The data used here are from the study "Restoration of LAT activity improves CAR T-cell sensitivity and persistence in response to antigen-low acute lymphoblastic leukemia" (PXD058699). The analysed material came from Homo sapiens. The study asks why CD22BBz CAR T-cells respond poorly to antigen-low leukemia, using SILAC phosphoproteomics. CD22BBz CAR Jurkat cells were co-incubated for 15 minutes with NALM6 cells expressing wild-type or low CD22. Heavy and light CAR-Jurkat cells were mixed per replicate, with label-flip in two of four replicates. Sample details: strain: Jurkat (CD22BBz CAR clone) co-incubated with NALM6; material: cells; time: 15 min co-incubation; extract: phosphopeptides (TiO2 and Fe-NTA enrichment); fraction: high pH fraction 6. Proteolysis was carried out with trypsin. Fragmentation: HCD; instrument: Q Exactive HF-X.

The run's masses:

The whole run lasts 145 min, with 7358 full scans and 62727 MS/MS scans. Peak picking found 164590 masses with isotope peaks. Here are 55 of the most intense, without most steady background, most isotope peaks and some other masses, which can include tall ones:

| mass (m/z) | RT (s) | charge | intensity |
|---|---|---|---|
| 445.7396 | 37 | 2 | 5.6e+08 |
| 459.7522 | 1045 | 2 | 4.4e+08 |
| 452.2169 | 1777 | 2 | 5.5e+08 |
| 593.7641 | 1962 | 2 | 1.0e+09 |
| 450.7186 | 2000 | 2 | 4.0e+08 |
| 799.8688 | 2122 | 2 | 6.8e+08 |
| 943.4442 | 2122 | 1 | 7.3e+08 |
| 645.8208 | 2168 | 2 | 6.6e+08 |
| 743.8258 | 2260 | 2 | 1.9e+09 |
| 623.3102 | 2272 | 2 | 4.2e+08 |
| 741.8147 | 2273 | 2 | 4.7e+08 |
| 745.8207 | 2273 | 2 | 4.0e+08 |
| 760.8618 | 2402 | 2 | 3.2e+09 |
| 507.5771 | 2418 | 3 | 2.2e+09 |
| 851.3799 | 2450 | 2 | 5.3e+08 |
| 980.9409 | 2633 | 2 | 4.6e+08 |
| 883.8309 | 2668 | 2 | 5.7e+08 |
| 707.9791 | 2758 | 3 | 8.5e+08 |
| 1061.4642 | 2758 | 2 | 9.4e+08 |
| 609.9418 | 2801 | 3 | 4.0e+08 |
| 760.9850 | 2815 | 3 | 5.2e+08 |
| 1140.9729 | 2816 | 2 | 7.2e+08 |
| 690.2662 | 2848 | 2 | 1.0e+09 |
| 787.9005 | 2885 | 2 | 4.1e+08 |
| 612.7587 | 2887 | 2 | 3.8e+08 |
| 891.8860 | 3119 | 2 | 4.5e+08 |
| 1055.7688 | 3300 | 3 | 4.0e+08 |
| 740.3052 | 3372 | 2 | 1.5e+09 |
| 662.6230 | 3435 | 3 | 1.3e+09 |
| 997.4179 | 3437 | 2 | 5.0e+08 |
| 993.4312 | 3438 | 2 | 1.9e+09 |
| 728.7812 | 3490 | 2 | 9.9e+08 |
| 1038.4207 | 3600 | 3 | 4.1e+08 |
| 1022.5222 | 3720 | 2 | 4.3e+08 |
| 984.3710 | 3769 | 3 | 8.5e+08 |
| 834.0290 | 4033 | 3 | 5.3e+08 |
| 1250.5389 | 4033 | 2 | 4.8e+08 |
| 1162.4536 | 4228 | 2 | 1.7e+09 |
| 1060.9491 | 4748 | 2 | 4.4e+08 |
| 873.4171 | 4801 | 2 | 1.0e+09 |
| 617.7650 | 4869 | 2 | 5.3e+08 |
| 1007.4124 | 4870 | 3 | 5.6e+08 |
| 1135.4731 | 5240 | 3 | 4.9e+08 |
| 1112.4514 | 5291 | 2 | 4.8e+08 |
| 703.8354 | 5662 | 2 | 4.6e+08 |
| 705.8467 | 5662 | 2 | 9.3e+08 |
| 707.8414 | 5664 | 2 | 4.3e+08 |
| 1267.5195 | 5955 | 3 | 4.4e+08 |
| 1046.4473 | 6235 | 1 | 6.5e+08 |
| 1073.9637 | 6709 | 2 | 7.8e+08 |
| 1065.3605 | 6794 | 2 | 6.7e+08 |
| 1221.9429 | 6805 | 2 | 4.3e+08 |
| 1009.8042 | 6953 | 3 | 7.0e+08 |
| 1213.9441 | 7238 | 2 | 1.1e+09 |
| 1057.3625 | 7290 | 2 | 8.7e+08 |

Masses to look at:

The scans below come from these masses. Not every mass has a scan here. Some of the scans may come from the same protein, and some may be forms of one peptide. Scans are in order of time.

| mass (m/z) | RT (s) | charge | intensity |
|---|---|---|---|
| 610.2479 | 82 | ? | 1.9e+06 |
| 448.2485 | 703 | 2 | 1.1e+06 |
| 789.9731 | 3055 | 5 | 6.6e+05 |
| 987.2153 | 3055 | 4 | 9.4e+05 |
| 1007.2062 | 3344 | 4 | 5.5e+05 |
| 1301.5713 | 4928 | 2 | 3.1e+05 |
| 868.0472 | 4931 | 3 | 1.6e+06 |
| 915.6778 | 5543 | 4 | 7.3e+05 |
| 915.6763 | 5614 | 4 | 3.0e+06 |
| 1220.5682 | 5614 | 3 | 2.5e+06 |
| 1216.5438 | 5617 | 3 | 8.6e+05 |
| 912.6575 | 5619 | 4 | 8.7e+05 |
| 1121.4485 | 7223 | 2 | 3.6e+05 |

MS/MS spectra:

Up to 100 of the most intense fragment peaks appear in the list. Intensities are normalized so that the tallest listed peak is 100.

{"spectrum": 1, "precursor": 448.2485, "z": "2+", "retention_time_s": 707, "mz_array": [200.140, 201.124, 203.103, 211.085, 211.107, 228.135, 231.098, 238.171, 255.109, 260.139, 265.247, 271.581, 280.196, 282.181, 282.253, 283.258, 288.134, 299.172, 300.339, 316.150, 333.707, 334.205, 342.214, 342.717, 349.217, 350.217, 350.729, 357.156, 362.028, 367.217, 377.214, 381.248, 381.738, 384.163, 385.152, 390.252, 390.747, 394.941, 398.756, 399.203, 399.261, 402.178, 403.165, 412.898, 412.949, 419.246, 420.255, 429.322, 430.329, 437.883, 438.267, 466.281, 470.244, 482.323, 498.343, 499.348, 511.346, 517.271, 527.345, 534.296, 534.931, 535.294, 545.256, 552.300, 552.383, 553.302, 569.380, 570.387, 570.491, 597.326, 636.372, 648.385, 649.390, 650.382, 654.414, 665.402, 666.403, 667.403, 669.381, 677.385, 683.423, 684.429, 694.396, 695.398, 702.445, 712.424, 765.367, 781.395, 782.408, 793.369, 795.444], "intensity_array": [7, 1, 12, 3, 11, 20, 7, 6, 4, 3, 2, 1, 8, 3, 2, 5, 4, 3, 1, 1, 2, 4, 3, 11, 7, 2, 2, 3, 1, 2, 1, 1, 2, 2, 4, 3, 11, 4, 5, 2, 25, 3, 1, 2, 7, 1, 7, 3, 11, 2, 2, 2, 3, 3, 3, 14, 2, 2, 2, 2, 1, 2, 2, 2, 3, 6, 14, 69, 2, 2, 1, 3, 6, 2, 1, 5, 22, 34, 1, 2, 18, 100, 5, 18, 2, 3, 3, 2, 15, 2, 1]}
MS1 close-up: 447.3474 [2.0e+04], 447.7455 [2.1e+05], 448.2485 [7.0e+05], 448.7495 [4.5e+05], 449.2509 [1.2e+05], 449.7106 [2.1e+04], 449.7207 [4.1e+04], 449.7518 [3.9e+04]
ID: INAS[+79.9663]FK[+4.0251]K[+4.0251]
Assignment confidence: confident, 99%
From: tRNA (guanine(6)-N(2))-methyltransferase THUMP3 (THUMPD3, Q9BV44)
Explained peaks:
a2: 200.140
b2-NH3: 211.107
b2: 228.135
y2-H2O: 265.247
int FK[+4.0251]: 280.196
y2: 283.258
b3: 299.172
y6-H3PO4++: 342.717
parent-H3PO4++: 399.261
y3: 430.329
y4-H3PO4: 499.348
y5-H3PO4: 570.387
y4: 597.326
y6-H3PO4: 684.429
y6: 782.408

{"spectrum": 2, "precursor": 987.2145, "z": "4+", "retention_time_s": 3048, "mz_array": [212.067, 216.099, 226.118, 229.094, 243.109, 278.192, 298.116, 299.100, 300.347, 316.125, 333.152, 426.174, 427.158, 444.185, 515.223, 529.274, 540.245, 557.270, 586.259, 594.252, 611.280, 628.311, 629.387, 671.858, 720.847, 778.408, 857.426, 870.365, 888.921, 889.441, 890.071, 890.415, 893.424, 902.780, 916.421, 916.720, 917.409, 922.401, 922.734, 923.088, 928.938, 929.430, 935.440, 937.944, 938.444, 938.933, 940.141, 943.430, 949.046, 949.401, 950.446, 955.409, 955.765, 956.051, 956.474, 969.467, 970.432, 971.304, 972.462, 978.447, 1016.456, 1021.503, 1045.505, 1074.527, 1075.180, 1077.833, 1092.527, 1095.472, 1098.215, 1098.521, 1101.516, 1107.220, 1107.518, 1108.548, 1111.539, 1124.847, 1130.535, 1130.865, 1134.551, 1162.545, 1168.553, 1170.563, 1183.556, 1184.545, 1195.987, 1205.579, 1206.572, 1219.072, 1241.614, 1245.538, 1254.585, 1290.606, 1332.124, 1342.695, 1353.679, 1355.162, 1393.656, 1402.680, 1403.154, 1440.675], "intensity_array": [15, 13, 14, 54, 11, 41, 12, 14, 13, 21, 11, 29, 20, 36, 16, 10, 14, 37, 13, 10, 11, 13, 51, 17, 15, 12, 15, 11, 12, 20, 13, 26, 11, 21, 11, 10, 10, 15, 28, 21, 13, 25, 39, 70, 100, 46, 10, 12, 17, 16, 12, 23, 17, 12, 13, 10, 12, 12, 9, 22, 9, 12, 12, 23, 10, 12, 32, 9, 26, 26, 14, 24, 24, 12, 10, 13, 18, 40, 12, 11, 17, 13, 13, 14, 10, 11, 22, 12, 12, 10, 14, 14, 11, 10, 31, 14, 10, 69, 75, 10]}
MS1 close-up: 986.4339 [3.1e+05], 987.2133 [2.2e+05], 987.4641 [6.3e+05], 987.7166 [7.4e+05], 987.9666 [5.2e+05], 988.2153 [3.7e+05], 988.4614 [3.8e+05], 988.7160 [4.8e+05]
ID: NNSQIASGQNQPQAAAGSHQLSMGQPHNAAGPS[+79.9663]PHTLR[+6.0201]
Assignment confidence: confident, 98%
From: Rho GTPase-activating protein 17 (ARHGAP17, Q68EM7)
Explained peaks:
b2-NH3: 212.067
int ASG: 216.099
int AGP: 226.118
b2: 229.094
b3-H2O: 298.116
b3-NH3: 299.100
b3: 316.125
b4-H2O: 426.174
b4-NH3: 427.158
b4: 444.185
a5: 529.274
b5-NH3: 540.245
b5: 557.270
b6-NH3: 611.280
b6: 628.311
y5: 629.387
y13-H3PO4++: 671.858
y13++: 720.847
y7: 893.424
y27+++: 935.440
y8: 950.446
y18-NH3++: 970.432
y9: 1021.503
y10-H2O: 1074.527
y31+++: 1077.833
y10: 1092.527
y20++: 1111.539
y33+++: 1130.535
y33+++ isotope: 1130.865
y22-H3PO4++: 1134.551
y22++: 1183.556
b35+++: 1184.545
y24-H3PO4++: 1205.579
y11: 1206.572
y23++: 1219.072
y24++: 1254.585
y13-H3PO4: 1342.695
y27-H3PO4++: 1353.679
y27-H2O++: 1393.656
y27++: 1402.680
y13: 1440.675

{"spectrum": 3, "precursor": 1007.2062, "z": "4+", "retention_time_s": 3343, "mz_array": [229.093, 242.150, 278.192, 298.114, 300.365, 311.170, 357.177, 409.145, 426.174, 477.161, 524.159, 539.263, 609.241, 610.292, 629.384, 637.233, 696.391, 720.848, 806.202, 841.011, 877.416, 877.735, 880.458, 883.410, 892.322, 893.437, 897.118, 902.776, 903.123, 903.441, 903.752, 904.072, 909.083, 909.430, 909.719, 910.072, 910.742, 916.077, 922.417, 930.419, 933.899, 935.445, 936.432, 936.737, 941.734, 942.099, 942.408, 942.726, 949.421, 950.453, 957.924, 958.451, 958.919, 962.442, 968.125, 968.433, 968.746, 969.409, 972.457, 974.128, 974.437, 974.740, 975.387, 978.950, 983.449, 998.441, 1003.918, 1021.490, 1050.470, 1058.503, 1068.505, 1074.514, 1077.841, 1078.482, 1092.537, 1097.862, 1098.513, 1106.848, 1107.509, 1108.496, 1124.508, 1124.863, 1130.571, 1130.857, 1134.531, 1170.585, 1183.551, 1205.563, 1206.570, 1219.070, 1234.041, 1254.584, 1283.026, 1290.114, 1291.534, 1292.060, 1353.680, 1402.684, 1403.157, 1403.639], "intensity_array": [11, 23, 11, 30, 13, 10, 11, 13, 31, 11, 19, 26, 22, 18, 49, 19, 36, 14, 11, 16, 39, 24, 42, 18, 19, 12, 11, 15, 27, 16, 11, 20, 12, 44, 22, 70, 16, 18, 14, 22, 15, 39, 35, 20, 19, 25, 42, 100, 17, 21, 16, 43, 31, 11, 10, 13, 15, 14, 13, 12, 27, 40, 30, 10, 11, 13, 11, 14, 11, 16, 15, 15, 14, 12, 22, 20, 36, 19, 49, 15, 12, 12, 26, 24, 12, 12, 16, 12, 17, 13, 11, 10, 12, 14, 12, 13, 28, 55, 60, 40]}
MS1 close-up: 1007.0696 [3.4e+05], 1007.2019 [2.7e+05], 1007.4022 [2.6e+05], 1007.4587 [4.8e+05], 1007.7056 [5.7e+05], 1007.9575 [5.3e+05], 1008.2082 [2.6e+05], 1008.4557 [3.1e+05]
Relative to scan 2, the neutral mass is about 79.97 Da heavier. The peaks in common include that scan's y11, y13++, y22++, y23++, y24++, y27++, y27+++ and y31+++. Shifted by that mass: scan 2's b4 to 524.159, b5 to 637.233.
ID: NNS[+79.9663]QIASGQNQPQAAAGSHQLSMGQPHNAAGPS[+79.9663]PHTLR[+6.0201]
Assignment confidence: confident, 98%
From: Rho GTPase-activating protein 17 (ARHGAP17, Q68EM7)
Explained peaks:
b2: 229.093
b3-H3PO4: 298.114
b4-H3PO4: 426.174
b4: 524.159
b5-H3PO4: 539.263
a5: 609.241
b6-H3PO4: 610.292
y5: 629.384
b5: 637.233
y13++: 720.848
y7: 893.437
y17++: 922.417
y27+++: 935.445
y8: 950.453
y18++: 978.950
y9: 1021.490
y10-H2O: 1074.514
y31+++: 1077.841
y10: 1092.537
y32+++: 1106.848
b11-H3PO4: 1124.508
y22++: 1183.551
y11: 1206.570
y23++: 1219.070
y24++: 1254.584
y25++: 1290.114
y27-H3PO4++: 1353.680
y27++: 1402.684

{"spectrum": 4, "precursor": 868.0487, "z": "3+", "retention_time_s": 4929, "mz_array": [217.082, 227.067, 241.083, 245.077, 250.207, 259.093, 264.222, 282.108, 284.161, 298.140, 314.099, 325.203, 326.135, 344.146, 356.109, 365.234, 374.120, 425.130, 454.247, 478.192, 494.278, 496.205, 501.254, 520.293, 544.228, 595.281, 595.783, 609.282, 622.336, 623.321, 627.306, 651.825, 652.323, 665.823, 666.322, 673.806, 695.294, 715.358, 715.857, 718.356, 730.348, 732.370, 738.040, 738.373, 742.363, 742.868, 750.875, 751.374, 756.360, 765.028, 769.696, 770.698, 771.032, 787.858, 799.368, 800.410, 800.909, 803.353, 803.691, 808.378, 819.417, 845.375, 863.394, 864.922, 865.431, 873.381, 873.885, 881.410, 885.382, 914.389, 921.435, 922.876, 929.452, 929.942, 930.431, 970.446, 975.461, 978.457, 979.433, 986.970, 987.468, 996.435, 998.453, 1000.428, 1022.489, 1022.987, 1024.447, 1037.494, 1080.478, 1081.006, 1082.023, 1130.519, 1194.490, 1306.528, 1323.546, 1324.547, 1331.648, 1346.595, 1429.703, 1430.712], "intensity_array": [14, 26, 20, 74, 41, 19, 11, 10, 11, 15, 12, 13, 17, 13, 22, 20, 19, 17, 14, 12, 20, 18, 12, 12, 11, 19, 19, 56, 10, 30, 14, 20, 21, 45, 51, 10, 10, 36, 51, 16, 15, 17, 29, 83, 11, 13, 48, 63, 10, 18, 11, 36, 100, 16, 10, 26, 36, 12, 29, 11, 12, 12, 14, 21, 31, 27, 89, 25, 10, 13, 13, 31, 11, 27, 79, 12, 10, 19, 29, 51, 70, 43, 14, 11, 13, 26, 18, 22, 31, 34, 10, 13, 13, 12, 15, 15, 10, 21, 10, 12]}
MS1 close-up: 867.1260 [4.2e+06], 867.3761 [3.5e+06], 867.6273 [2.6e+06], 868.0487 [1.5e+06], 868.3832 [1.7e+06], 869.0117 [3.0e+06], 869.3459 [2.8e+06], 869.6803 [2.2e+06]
ID: EDVSTLIGDDLAS[+79.9663]C[+57.0215]K[+4.0251]DETDESSK[+4.0251]
Assignment confidence: probable, 95%
From: tRNA (guanine(6)-N(2))-methyltransferase THUMP3 (THUMPD3, Q9BV44)
Explained peaks:
a2: 217.082
b2-H2O: 227.067
b2: 245.077
y3: 325.203
b3-H2O: 326.135
b3: 344.146
y4: 454.247
b6-H2O: 627.306
y12-H3PO4++: 673.806
y13-H3PO4++: 730.348
y14-H3PO4++: 787.858
y7: 799.368
y15-H3PO4++: 845.375
y16-H3PO4++: 873.885
y8: 914.389
y16++: 922.876
b9: 930.431
y18-H3PO4++: 986.970
y18-H3PO4++ isotope: 987.468
y19-H3PO4++: 1037.494
y20-H3PO4++: 1081.006
y12-H3PO4: 1346.595

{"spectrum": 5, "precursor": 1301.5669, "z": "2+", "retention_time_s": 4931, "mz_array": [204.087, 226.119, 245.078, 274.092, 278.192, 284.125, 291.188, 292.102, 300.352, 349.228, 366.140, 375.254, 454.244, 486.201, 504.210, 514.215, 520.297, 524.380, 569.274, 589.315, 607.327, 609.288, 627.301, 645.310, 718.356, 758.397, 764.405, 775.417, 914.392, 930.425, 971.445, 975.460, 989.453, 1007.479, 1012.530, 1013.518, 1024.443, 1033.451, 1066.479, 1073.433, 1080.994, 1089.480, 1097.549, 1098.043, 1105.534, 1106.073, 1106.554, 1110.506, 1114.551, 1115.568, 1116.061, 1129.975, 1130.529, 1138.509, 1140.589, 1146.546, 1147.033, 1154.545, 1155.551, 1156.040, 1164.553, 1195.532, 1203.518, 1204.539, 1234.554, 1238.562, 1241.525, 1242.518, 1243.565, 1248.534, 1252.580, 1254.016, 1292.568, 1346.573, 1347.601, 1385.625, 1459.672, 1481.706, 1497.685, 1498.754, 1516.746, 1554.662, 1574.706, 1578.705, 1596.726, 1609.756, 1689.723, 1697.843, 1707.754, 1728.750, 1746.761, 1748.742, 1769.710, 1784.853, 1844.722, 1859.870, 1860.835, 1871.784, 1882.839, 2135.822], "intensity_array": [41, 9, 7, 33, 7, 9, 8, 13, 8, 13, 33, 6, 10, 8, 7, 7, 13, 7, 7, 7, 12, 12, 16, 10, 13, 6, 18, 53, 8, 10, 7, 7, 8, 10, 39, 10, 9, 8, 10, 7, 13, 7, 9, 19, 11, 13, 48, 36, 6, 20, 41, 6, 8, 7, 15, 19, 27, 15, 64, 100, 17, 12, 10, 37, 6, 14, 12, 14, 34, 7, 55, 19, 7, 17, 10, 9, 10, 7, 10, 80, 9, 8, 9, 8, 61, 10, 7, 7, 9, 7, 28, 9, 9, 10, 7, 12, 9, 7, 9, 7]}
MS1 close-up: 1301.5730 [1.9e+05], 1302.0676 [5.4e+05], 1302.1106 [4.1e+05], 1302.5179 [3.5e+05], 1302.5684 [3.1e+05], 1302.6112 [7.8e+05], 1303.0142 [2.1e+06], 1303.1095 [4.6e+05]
The same neutral mass as scan 4, in a different charge state and at about the same time. Shared peaks include scan 4's b2, b9, y4 and y8.
ID: EDVSTLIGDDLAS[+79.9663]C[+57.0215]K[+4.0251]DETDESSK[+4.0251]
Assignment confidence: probable, 85%
Competing matches: EDVSTLIGDDLASC[+57.0215]K[+4.0251]DET[+79.9663]DESSK[+4.0251] (unlikely, 10%)
The peaks do not settle the modification site.
From: tRNA (guanine(6)-N(2))-methyltransferase THUMP3 (THUMPD3, Q9BV44)
Explained peaks, assuming the first:
b2: 245.078
y4: 454.244
b5-H2O: 514.215
y5: 569.274
b6-H2O: 627.301
b6: 645.310
b7: 758.397
y8: 914.392
b9: 930.425
y20-H3PO4++: 1080.994
y20++: 1129.975
y21-H3PO4++: 1130.529
parent-H3PO4++: 1252.580
parent-H2O++: 1292.568
y12-H3PO4: 1346.573
y13-H3PO4: 1459.672
y14-H3PO4: 1574.706
y15-H3PO4: 1689.723
y16-H3PO4: 1746.761
y15-H2O: 1769.710
y16: 1844.722
y17-H3PO4: 1859.870

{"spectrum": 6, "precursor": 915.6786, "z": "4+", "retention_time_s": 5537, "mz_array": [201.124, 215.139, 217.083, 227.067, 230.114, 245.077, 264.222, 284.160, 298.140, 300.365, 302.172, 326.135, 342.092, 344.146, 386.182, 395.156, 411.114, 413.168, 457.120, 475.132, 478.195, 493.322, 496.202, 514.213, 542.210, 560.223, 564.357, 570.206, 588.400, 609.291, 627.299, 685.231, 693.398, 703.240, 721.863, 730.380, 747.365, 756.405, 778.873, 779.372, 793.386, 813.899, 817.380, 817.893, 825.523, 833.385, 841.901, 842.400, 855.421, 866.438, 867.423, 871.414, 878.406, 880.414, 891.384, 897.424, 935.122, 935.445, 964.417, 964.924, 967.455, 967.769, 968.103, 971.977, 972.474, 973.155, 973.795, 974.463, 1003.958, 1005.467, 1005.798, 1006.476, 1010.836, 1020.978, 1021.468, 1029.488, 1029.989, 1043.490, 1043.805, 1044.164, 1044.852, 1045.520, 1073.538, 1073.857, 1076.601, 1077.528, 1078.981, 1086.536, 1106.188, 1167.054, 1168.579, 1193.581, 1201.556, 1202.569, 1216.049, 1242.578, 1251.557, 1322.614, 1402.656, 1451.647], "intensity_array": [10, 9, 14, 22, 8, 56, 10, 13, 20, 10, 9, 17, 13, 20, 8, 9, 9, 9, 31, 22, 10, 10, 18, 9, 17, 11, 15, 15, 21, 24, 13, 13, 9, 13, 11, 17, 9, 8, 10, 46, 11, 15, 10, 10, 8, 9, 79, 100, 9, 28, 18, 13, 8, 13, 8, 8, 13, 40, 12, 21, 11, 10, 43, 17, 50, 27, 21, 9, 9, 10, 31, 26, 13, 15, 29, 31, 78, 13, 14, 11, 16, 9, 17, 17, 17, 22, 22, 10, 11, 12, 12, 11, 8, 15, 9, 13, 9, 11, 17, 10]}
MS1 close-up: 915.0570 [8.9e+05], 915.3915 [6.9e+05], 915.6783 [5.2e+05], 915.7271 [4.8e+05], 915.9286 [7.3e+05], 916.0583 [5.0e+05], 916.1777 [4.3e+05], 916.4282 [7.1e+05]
ID: EDVSTLIGDDLAS[+79.9663]C[+57.0215]K[+4.0251]DETDESSK[+4.0251]EETEPQVLK[+4.0251]
Assignment confidence: possible, 45%
Competing matches: EDVSTLIGDDLASC[+57.0215]K[+4.0251]DET[+79.9663]DESSK[+4.0251]EETEPQVLK[+4.0251] (unlikely, 25%); EDVSTLIGDDLASC[+57.0215]K[+4.0251]DETDES[+79.9663]SK[+4.0251]EETEPQVLK[+4.0251] (unlikely, 5%); EDVSTLIGDDLASC[+57.0215]K[+4.0251]DETDESS[+79.9663]K[+4.0251]EETEPQVLK[+4.0251] (unlikely, 5%); something unlisted (unlikely, 20%)
The peaks do not settle the modification site.
From: tRNA (guanine(6)-N(2))-methyltransferase THUMP3 (THUMPD3, Q9BV44)
Explained peaks, assuming the first:
a2: 217.083
b2-H2O: 227.067
b2: 245.077
y2: 264.222
int STL-H2O: 284.160
int STL: 302.172
b3-H2O: 326.135
b3: 344.146
b4-H2O: 413.168
b5-H2O: 514.213
y5: 588.400
b6-H2O: 627.299
y13++: 756.405
y25+++: 968.103
y26+++: 1005.798
y27+++: 1043.490
y29+++: 1106.188
y20-H3PO4++: 1167.054
y21-H3PO4++: 1202.569
y20++: 1216.049
y21-H2O++: 1242.578
y21++: 1251.557
y25-H3PO4++: 1402.656
y25++: 1451.647

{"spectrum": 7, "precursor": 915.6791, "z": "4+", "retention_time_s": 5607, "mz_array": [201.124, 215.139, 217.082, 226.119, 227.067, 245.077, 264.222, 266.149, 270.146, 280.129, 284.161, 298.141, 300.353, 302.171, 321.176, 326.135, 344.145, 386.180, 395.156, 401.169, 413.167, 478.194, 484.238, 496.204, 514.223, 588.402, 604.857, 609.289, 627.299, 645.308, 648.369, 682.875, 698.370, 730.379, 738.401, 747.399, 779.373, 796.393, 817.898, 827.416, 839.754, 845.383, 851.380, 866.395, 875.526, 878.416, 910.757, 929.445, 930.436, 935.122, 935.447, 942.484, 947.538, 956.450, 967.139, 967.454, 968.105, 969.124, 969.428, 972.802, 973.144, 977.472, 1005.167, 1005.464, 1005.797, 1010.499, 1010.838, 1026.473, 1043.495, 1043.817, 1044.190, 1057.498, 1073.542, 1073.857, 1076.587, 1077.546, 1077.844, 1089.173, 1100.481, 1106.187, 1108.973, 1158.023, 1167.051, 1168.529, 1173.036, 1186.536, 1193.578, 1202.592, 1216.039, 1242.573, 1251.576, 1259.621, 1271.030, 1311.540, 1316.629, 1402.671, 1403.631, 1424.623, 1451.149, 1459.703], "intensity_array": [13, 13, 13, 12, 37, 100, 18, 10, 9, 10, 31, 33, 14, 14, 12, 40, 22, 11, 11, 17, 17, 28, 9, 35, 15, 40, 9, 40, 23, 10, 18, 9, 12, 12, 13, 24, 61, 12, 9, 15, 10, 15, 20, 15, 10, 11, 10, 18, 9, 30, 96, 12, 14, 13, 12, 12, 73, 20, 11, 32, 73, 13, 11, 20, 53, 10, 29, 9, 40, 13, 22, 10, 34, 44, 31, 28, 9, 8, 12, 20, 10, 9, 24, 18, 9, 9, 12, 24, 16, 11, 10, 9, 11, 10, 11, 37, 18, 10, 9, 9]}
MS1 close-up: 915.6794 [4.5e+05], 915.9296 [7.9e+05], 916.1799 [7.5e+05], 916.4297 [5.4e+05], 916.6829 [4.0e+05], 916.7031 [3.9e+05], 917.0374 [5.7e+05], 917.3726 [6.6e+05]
Relative to scan 4, the neutral mass is about 1057.56 Da heavier. The peaks in common include that scan's b2, b3 and b9.
ID: EDVSTLIGDDLASC[+57.0215]K[+4.0251]DETDES[+79.9663]SK[+4.0251]EETEPQVLK[+4.0251]
Assignment confidence: probable, 85%
Competing matches: EDVSTLIGDDLASC[+57.0215]K[+4.0251]DETDESS[+79.9663]K[+4.0251]EETEPQVLK[+4.0251] (unlikely, 15%)
The peaks do not settle the modification site.
From: tRNA (guanine(6)-N(2))-methyltransferase THUMP3 (THUMPD3, Q9BV44)
Explained peaks, assuming the first:
int TL: 215.139
a2: 217.082
int PQ: 226.119
b2-H2O: 227.067
b2: 245.077
y2: 264.222
int STL-H2O: 284.161
int STL: 302.171
b3-H2O: 326.135
b3: 344.145
int IGDD: 401.169
b4-H2O: 413.167
b5-H2O: 514.223
y5: 588.402
y10++: 604.857
b6-H2O: 627.299
b6: 645.308
y11++: 648.369
y12-H3PO4++: 682.875
y13-H3PO4++: 747.399
y13++: 796.393
y14-NH3++: 845.383
y23+++: 910.757
b9: 930.436
y8: 947.538
y25+++: 968.105
y17-H3PO4++: 977.472
y26+++: 1005.797
y17++: 1026.473
y27+++: 1043.495
y9: 1076.587
y29+++: 1106.187
y20-H3PO4++: 1167.051
y21-H3PO4++: 1202.592
y20++: 1216.039
y21-H2O++: 1242.573
y21++: 1251.576
b13: 1316.629
y25-H3PO4++: 1402.671

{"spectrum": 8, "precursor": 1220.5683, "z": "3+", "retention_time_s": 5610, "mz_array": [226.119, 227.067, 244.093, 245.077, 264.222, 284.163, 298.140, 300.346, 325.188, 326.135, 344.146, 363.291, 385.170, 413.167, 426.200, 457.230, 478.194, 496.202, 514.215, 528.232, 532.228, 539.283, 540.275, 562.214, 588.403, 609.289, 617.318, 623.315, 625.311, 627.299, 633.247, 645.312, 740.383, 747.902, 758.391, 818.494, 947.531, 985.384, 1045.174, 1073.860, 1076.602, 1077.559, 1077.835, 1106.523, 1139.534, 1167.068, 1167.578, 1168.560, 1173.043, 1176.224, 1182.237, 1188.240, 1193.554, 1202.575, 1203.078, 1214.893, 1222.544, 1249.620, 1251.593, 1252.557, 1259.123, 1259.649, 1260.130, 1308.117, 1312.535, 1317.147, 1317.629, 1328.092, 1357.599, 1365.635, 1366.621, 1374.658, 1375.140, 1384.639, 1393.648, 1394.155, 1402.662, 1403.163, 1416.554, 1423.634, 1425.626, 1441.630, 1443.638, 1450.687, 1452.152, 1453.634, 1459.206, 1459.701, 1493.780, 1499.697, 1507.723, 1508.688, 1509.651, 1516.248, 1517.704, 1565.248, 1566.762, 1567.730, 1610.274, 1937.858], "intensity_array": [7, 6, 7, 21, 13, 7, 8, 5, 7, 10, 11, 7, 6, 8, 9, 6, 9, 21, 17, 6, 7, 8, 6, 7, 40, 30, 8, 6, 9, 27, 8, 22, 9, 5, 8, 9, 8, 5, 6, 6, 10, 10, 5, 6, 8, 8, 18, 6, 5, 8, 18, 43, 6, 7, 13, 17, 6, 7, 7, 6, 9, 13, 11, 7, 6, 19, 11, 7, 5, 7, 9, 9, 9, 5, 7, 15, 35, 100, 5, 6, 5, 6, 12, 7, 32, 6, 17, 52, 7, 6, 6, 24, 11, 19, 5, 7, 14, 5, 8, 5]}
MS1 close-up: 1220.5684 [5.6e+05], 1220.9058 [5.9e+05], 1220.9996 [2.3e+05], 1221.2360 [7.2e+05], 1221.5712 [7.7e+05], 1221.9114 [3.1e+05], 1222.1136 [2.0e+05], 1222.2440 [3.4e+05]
ID: EDVSTLIGDDLASC[+57.0215]K[+4.0251]DETDESS[+79.9663]K[+4.0251]EETEPQVLK[+4.0251]
Assignment confidence: possible, 40%
Competing matches: EDVSTLIGDDLASC[+57.0215]K[+4.0251]DETDES[+79.9663]SK[+4.0251]EETEPQVLK[+4.0251] (unlikely, 25%); EDVSTLIGDDLAS[+79.9663]C[+57.0215]K[+4.0251]DETDESSK[+4.0251]EETEPQVLK[+4.0251] (unlikely, 15%); EDVSTLIGDDLASC[+57.0215]K[+4.0251]DET[+79.9663]DESSK[+4.0251]EETEPQVLK[+4.0251] (unlikely, 5%)
The peaks do not settle the modification site.
From: tRNA (guanine(6)-N(2))-methyltransferase THUMP3 (THUMPD3, Q9BV44)
Explained peaks, assuming the first:
b2-H2O: 227.067
b2: 245.077
y2: 264.222
int PQV: 325.188
b3-H2O: 326.135
b3: 344.146
y3: 363.291
b4-H2O: 413.167
b5-H2O: 514.215
b5: 532.228
y5: 588.403
a6: 617.318
b6-H2O: 627.299
b6: 645.312
b7-H2O: 740.383
b7: 758.391
y7: 818.494
y8: 947.531
y20-H3PO4++: 1167.068
y20-H3PO4++ isotope: 1167.578
y21-H3PO4++: 1202.575
y21-H3PO4++ isotope: 1203.078
parent-NH3+++: 1214.893
y22-H3PO4++: 1259.123
y22++: 1308.117
y23++: 1365.635
y25-H3PO4++: 1402.662
y25-H3PO4++ isotope: 1403.163
y26-H3PO4++: 1459.206
y26-H3PO4++ isotope: 1459.701
y13-H3PO4: 1493.780
y26-NH3++: 1499.697

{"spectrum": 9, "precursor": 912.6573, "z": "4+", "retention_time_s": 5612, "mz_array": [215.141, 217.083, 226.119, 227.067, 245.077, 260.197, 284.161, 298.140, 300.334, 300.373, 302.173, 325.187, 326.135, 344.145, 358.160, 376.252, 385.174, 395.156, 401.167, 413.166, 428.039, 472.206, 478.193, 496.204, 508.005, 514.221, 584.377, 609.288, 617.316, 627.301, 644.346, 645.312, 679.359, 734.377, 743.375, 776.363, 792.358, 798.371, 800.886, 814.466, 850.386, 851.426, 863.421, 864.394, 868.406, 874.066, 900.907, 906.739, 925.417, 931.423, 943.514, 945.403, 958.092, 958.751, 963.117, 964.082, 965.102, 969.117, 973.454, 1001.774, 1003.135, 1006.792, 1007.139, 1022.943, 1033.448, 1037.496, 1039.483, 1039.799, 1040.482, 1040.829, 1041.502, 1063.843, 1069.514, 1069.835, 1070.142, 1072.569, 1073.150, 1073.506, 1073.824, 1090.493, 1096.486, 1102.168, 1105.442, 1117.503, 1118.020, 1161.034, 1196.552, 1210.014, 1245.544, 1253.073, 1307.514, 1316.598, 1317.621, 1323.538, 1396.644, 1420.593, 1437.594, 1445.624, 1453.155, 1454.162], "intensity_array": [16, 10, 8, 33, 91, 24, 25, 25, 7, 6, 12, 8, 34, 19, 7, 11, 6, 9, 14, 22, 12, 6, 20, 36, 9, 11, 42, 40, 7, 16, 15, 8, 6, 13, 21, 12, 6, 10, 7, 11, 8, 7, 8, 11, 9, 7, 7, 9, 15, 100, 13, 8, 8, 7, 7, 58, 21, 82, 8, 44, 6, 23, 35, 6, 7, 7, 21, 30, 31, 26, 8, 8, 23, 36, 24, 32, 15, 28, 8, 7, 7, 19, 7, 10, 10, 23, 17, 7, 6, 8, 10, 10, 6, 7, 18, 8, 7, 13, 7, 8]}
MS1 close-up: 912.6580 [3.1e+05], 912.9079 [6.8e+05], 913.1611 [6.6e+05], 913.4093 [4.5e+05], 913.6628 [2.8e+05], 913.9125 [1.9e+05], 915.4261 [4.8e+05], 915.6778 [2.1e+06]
Compared with scan 7, the neutral mass is about 12.09 Da lighter. Shared peaks include that scan's b2, b3 and b6. Shifted by that mass, divided by the ion's charge: scan 7's y20++ to 1210.014, y21++ to 1245.544, y23+++ to 906.739, y25+++ to 964.082, y26+++ to 1001.774.
ID: EDVSTLIGDDLASC[+57.0215]KDETDES[+79.9663]SKEETEPQVLK
Assignment confidence: likely, 80%
Competing matches: EDVSTLIGDDLASC[+57.0215]KDETDESS[+79.9663]KEETEPQVLK (unlikely, 15%)
The peaks do not settle the modification site.
From: tRNA (guanine(6)-N(2))-methyltransferase THUMP3 (THUMPD3, Q9BV44)
Explained peaks, assuming the first:
int TL: 215.141
a2: 217.083
int PQ: 226.119
b2-H2O: 227.067
b2: 245.077
y2: 260.197
int STL-H2O: 284.161
int STL: 302.173
int PQV: 325.187
b3-H2O: 326.135
b3: 344.145
int IGDD: 401.167
b4-H2O: 413.166
b5-H2O: 514.221
y5: 584.377
a6: 617.316
b6-H2O: 627.301
y11++: 644.346
b6: 645.312
y13-H3PO4++: 743.375
y13++: 792.358
y14-H3PO4++: 800.886
y7: 814.466
y15-H3PO4++: 851.426
y23+++: 906.739
y8: 943.514
b25+++: 945.403
y25+++: 964.082
y17-H3PO4++: 973.454
y26+++: 1001.774
y18-H3PO4++: 1037.496
y27+++: 1039.483
y9: 1072.569
y28+++: 1073.150
y29+++: 1102.168
y19-H3PO4++: 1117.503
y20-H3PO4++: 1161.034
y21-H3PO4++: 1196.552
y20++: 1210.014
y21++: 1245.544
y22-H3PO4++: 1253.073
b13: 1316.598
y25-H3PO4++: 1396.644
y25++: 1445.624
y26-H3PO4++: 1453.155

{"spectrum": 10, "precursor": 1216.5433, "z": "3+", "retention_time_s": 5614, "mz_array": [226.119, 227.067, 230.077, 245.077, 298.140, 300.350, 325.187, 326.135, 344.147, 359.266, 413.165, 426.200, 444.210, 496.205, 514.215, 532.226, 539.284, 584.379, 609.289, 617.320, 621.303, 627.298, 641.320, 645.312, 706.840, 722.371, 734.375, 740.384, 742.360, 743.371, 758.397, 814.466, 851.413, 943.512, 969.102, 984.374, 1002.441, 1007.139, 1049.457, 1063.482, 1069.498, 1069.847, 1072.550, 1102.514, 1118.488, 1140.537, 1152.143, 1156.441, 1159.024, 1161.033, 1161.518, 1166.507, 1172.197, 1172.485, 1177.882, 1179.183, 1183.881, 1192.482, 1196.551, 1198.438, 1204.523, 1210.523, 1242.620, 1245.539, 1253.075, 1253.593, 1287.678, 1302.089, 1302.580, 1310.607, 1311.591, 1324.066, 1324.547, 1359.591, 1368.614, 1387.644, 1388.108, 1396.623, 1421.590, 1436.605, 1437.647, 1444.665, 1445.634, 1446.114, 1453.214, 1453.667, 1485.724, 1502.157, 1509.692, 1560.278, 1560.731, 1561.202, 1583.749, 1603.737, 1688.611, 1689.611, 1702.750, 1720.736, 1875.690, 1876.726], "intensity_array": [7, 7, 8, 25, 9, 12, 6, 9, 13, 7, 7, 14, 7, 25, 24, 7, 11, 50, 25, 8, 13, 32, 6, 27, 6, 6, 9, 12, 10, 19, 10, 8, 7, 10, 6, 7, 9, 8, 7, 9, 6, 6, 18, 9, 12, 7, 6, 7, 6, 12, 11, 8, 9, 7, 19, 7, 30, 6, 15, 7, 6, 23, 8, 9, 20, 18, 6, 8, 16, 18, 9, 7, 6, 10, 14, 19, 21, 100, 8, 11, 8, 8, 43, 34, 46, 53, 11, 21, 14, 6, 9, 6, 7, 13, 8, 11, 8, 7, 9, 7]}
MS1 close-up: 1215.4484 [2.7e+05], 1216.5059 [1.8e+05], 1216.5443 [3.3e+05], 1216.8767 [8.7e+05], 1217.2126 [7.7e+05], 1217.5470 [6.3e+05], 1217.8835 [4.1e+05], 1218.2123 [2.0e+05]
Compared with scan 7, the neutral mass is about 12.08 Da lighter. Shared peaks include scan 7's b2, b3 and b6. Shifted by that mass, divided by the ion's charge: that scan's y21++ to 1245.539.
ID: EDVSTLIGDDLASC[+57.0215]KDETDES[+79.9663]SKEETEPQVLK
Assignment confidence: likely, 80%
Competing matches: EDVSTLIGDDLASC[+57.0215]KDETDESS[+79.9663]KEETEPQVLK (unlikely, 10%)
The peaks do not settle the modification site.
From: tRNA (guanine(6)-N(2))-methyltransferase THUMP3 (THUMPD3, Q9BV44)
Explained peaks, assuming the first:
int PQ: 226.119
b2-H2O: 227.067
b2: 245.077
int PQV: 325.187
b3-H2O: 326.135
b3: 344.147
y3: 359.266
b4-H2O: 413.165
b5-H2O: 514.215
b5: 532.226
y5: 584.379
a6: 617.320
b6-H2O: 627.298
b6: 645.312
b7-H2O: 740.384
y13-H3PO4++: 743.371
b7: 758.397
y7: 814.466
y15-H3PO4++: 851.413
y8: 943.512
y9: 1072.550
b11-H2O: 1140.537
y20-H3PO4++: 1161.033
y19++: 1166.507
parent-H3PO4+++: 1183.881
y21-H3PO4++: 1196.551
y21++: 1245.539
y11: 1287.678
y22++: 1302.089
y22++ isotope: 1302.580
y23-H3PO4++: 1310.607
y23++: 1359.591
y25-H3PO4++: 1396.623
y25-H2O++: 1436.605
y12-NH3: 1437.647
y25++: 1445.634
y26++: 1502.157
y29-H3PO4++: 1603.737
b16-NH3: 1702.750

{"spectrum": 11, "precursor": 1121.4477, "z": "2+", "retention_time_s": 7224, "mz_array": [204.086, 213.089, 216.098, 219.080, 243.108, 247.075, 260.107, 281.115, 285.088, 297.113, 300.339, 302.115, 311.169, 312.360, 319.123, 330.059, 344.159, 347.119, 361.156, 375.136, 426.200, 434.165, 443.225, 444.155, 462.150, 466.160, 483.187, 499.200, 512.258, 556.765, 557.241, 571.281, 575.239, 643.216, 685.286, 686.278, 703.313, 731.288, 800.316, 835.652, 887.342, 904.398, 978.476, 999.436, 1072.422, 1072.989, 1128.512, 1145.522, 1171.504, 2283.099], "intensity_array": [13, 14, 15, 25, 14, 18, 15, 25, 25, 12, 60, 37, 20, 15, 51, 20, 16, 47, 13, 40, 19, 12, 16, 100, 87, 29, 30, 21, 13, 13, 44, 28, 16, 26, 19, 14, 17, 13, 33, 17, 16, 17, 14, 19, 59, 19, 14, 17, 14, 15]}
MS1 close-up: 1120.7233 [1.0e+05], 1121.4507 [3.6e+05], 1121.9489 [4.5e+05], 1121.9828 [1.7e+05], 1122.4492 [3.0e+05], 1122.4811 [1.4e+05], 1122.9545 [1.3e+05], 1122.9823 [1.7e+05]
ID: DMQSIQNSLQSSS[+79.9663]LC[+57.0215]WDY
Assignment confidence: unlikely, 35%
Competing matches: DMQSIQNSLQSS[+79.9663]SLC[+57.0215]WDY (unlikely, 35%); DMQSIQNSLQS[+79.9663]SSLC[+57.0215]WDY (unlikely, 25%)
The peaks do not settle the modification site.
From: Centrosomal protein of 57 kDa (CEP57, Q86XR8)
Explained peaks, assuming the first:
a2: 219.080
b2: 247.075
y2: 297.113
b3: 375.136
int SIQN: 443.225
b4-H2O: 444.155
y3: 483.187
b5-H2O: 557.241
b5: 575.239
y4: 643.216
b6-H2O: 685.286
b6-NH3: 686.278
b6: 703.313
b7-NH3: 800.316
b8-NH3: 887.342
b8: 904.398
b10-NH3: 1128.512
b10: 1145.522

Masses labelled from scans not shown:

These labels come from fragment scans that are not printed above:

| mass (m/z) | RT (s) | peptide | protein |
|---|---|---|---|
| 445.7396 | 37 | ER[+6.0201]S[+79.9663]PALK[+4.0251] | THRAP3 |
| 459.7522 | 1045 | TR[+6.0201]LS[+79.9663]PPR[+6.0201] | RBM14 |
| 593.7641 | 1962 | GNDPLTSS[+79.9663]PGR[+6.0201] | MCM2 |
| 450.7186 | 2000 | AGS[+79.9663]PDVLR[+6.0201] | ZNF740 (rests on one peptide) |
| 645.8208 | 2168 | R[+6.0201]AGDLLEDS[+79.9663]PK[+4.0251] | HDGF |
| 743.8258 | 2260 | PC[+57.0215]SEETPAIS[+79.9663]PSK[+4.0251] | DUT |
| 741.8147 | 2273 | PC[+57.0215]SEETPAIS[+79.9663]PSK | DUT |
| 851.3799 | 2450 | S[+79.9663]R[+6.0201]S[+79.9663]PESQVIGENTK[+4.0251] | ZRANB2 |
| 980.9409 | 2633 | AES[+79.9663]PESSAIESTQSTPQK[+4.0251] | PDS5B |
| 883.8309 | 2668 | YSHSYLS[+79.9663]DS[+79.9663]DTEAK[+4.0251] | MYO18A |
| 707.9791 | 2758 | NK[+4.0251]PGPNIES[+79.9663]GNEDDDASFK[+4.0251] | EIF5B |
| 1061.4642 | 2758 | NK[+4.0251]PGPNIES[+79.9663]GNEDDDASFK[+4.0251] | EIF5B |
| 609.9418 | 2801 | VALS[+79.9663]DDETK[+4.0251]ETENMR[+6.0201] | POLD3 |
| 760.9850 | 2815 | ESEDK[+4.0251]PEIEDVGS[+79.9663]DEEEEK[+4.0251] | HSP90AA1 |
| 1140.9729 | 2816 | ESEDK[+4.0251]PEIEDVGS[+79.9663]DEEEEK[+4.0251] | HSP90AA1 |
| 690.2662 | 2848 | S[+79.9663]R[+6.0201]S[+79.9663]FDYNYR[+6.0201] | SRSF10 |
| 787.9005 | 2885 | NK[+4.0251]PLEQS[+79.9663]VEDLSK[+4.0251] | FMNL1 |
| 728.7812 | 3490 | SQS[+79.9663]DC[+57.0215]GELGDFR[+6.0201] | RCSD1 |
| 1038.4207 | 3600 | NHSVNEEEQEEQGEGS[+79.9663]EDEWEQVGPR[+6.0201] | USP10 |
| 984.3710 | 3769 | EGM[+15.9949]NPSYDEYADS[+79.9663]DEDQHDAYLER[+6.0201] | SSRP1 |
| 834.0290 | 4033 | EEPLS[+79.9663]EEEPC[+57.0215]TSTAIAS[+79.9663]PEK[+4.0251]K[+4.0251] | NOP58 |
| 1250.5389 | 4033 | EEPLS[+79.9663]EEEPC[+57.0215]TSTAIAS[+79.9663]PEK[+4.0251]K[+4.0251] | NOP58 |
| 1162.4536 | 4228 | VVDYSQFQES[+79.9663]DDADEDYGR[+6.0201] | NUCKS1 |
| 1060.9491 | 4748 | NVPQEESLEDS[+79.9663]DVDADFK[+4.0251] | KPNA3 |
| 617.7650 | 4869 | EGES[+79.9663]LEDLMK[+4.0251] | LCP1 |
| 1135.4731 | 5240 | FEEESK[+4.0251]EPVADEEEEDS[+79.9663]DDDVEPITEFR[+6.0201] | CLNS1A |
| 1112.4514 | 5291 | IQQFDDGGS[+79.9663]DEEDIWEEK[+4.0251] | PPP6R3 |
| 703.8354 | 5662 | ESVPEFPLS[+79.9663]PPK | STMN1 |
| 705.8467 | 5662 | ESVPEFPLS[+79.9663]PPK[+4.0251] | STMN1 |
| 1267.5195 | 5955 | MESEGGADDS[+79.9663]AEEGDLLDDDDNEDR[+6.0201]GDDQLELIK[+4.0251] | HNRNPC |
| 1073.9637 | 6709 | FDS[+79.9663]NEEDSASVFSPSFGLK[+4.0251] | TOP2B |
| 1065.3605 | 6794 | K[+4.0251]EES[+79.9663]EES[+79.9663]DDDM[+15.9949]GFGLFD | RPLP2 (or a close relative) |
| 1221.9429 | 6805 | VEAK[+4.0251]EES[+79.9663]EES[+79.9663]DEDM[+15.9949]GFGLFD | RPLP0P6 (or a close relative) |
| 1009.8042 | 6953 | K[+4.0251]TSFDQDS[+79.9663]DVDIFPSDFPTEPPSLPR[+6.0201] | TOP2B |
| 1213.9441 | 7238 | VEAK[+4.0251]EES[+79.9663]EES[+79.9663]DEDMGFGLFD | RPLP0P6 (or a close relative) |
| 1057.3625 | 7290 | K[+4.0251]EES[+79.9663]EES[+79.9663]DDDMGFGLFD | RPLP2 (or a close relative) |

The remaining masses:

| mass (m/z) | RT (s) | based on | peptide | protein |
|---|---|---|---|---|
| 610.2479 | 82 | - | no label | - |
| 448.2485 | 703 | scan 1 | INAS[+79.9663]FK[+4.0251]K[+4.0251] | THUMPD3 |
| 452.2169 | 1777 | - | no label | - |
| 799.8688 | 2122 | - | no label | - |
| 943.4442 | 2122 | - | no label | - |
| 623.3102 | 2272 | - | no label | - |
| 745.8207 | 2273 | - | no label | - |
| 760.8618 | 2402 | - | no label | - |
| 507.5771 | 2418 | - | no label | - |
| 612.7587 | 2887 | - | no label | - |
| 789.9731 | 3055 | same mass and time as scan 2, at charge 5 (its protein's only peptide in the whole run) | NNSQIASGQNQPQAAAGSHQLSMGQPHNAAGPS[+79.9663]PHTLR[+6.0201] | ARHGAP17 (rests on one peptide) |
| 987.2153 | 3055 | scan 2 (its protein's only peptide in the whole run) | NNSQIASGQNQPQAAAGSHQLSMGQPHNAAGPS[+79.9663]PHTLR[+6.0201] | ARHGAP17 (rests on one peptide) |
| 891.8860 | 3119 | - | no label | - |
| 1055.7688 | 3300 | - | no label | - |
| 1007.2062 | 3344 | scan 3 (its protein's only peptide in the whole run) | NNS[+79.9663]QIASGQNQPQAAAGSHQLSMGQPHNAAGPS[+79.9663]PHTLR[+6.0201] | ARHGAP17 (rests on one peptide) |
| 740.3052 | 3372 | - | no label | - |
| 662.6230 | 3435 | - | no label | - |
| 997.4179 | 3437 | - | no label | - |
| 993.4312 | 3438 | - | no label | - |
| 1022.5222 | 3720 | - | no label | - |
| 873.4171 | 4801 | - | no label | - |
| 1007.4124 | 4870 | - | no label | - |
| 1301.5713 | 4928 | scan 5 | EDVSTLIGDDLAS[+79.9663]C[+57.0215]K[+4.0251]DETDESSK[+4.0251] (site uncertain) | THUMPD3 |
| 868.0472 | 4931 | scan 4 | EDVSTLIGDDLAS[+79.9663]C[+57.0215]K[+4.0251]DETDESSK[+4.0251] | THUMPD3 |
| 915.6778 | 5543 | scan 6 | EDVSTLIGDDLAS[+79.9663]C[+57.0215]K[+4.0251]DETDESSK[+4.0251]EETEPQVLK[+4.0251] (site uncertain) | THUMPD3 |
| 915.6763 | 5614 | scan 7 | EDVSTLIGDDLASC[+57.0215]K[+4.0251]DETDES[+79.9663]SK[+4.0251]EETEPQVLK[+4.0251] (site uncertain) | THUMPD3 |
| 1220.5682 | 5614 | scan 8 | EDVSTLIGDDLASC[+57.0215]K[+4.0251]DETDESS[+79.9663]K[+4.0251]EETEPQVLK[+4.0251] (site uncertain) | THUMPD3 |
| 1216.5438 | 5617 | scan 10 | EDVSTLIGDDLASC[+57.0215]KDETDES[+79.9663]SKEETEPQVLK (site uncertain) | THUMPD3 |
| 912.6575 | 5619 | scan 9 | EDVSTLIGDDLASC[+57.0215]KDETDES[+79.9663]SKEETEPQVLK (site uncertain) | THUMPD3 |
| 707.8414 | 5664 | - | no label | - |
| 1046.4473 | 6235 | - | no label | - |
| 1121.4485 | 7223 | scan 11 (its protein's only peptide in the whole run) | DMQSIQNSLQSSS[+79.9663]LC[+57.0215]WDY (site uncertain) | CEP57 (rests on one peptide) |

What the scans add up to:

- Scans 1, 4, 5, 6, 7, 8, 9 and 10: 3 peptides of tRNA (guanine(6)-N(2))-methyltransferase THUMP3 (THUMPD3, Q9BV44). These scans cover residues 135-141 and 195-226 of its 507 residues.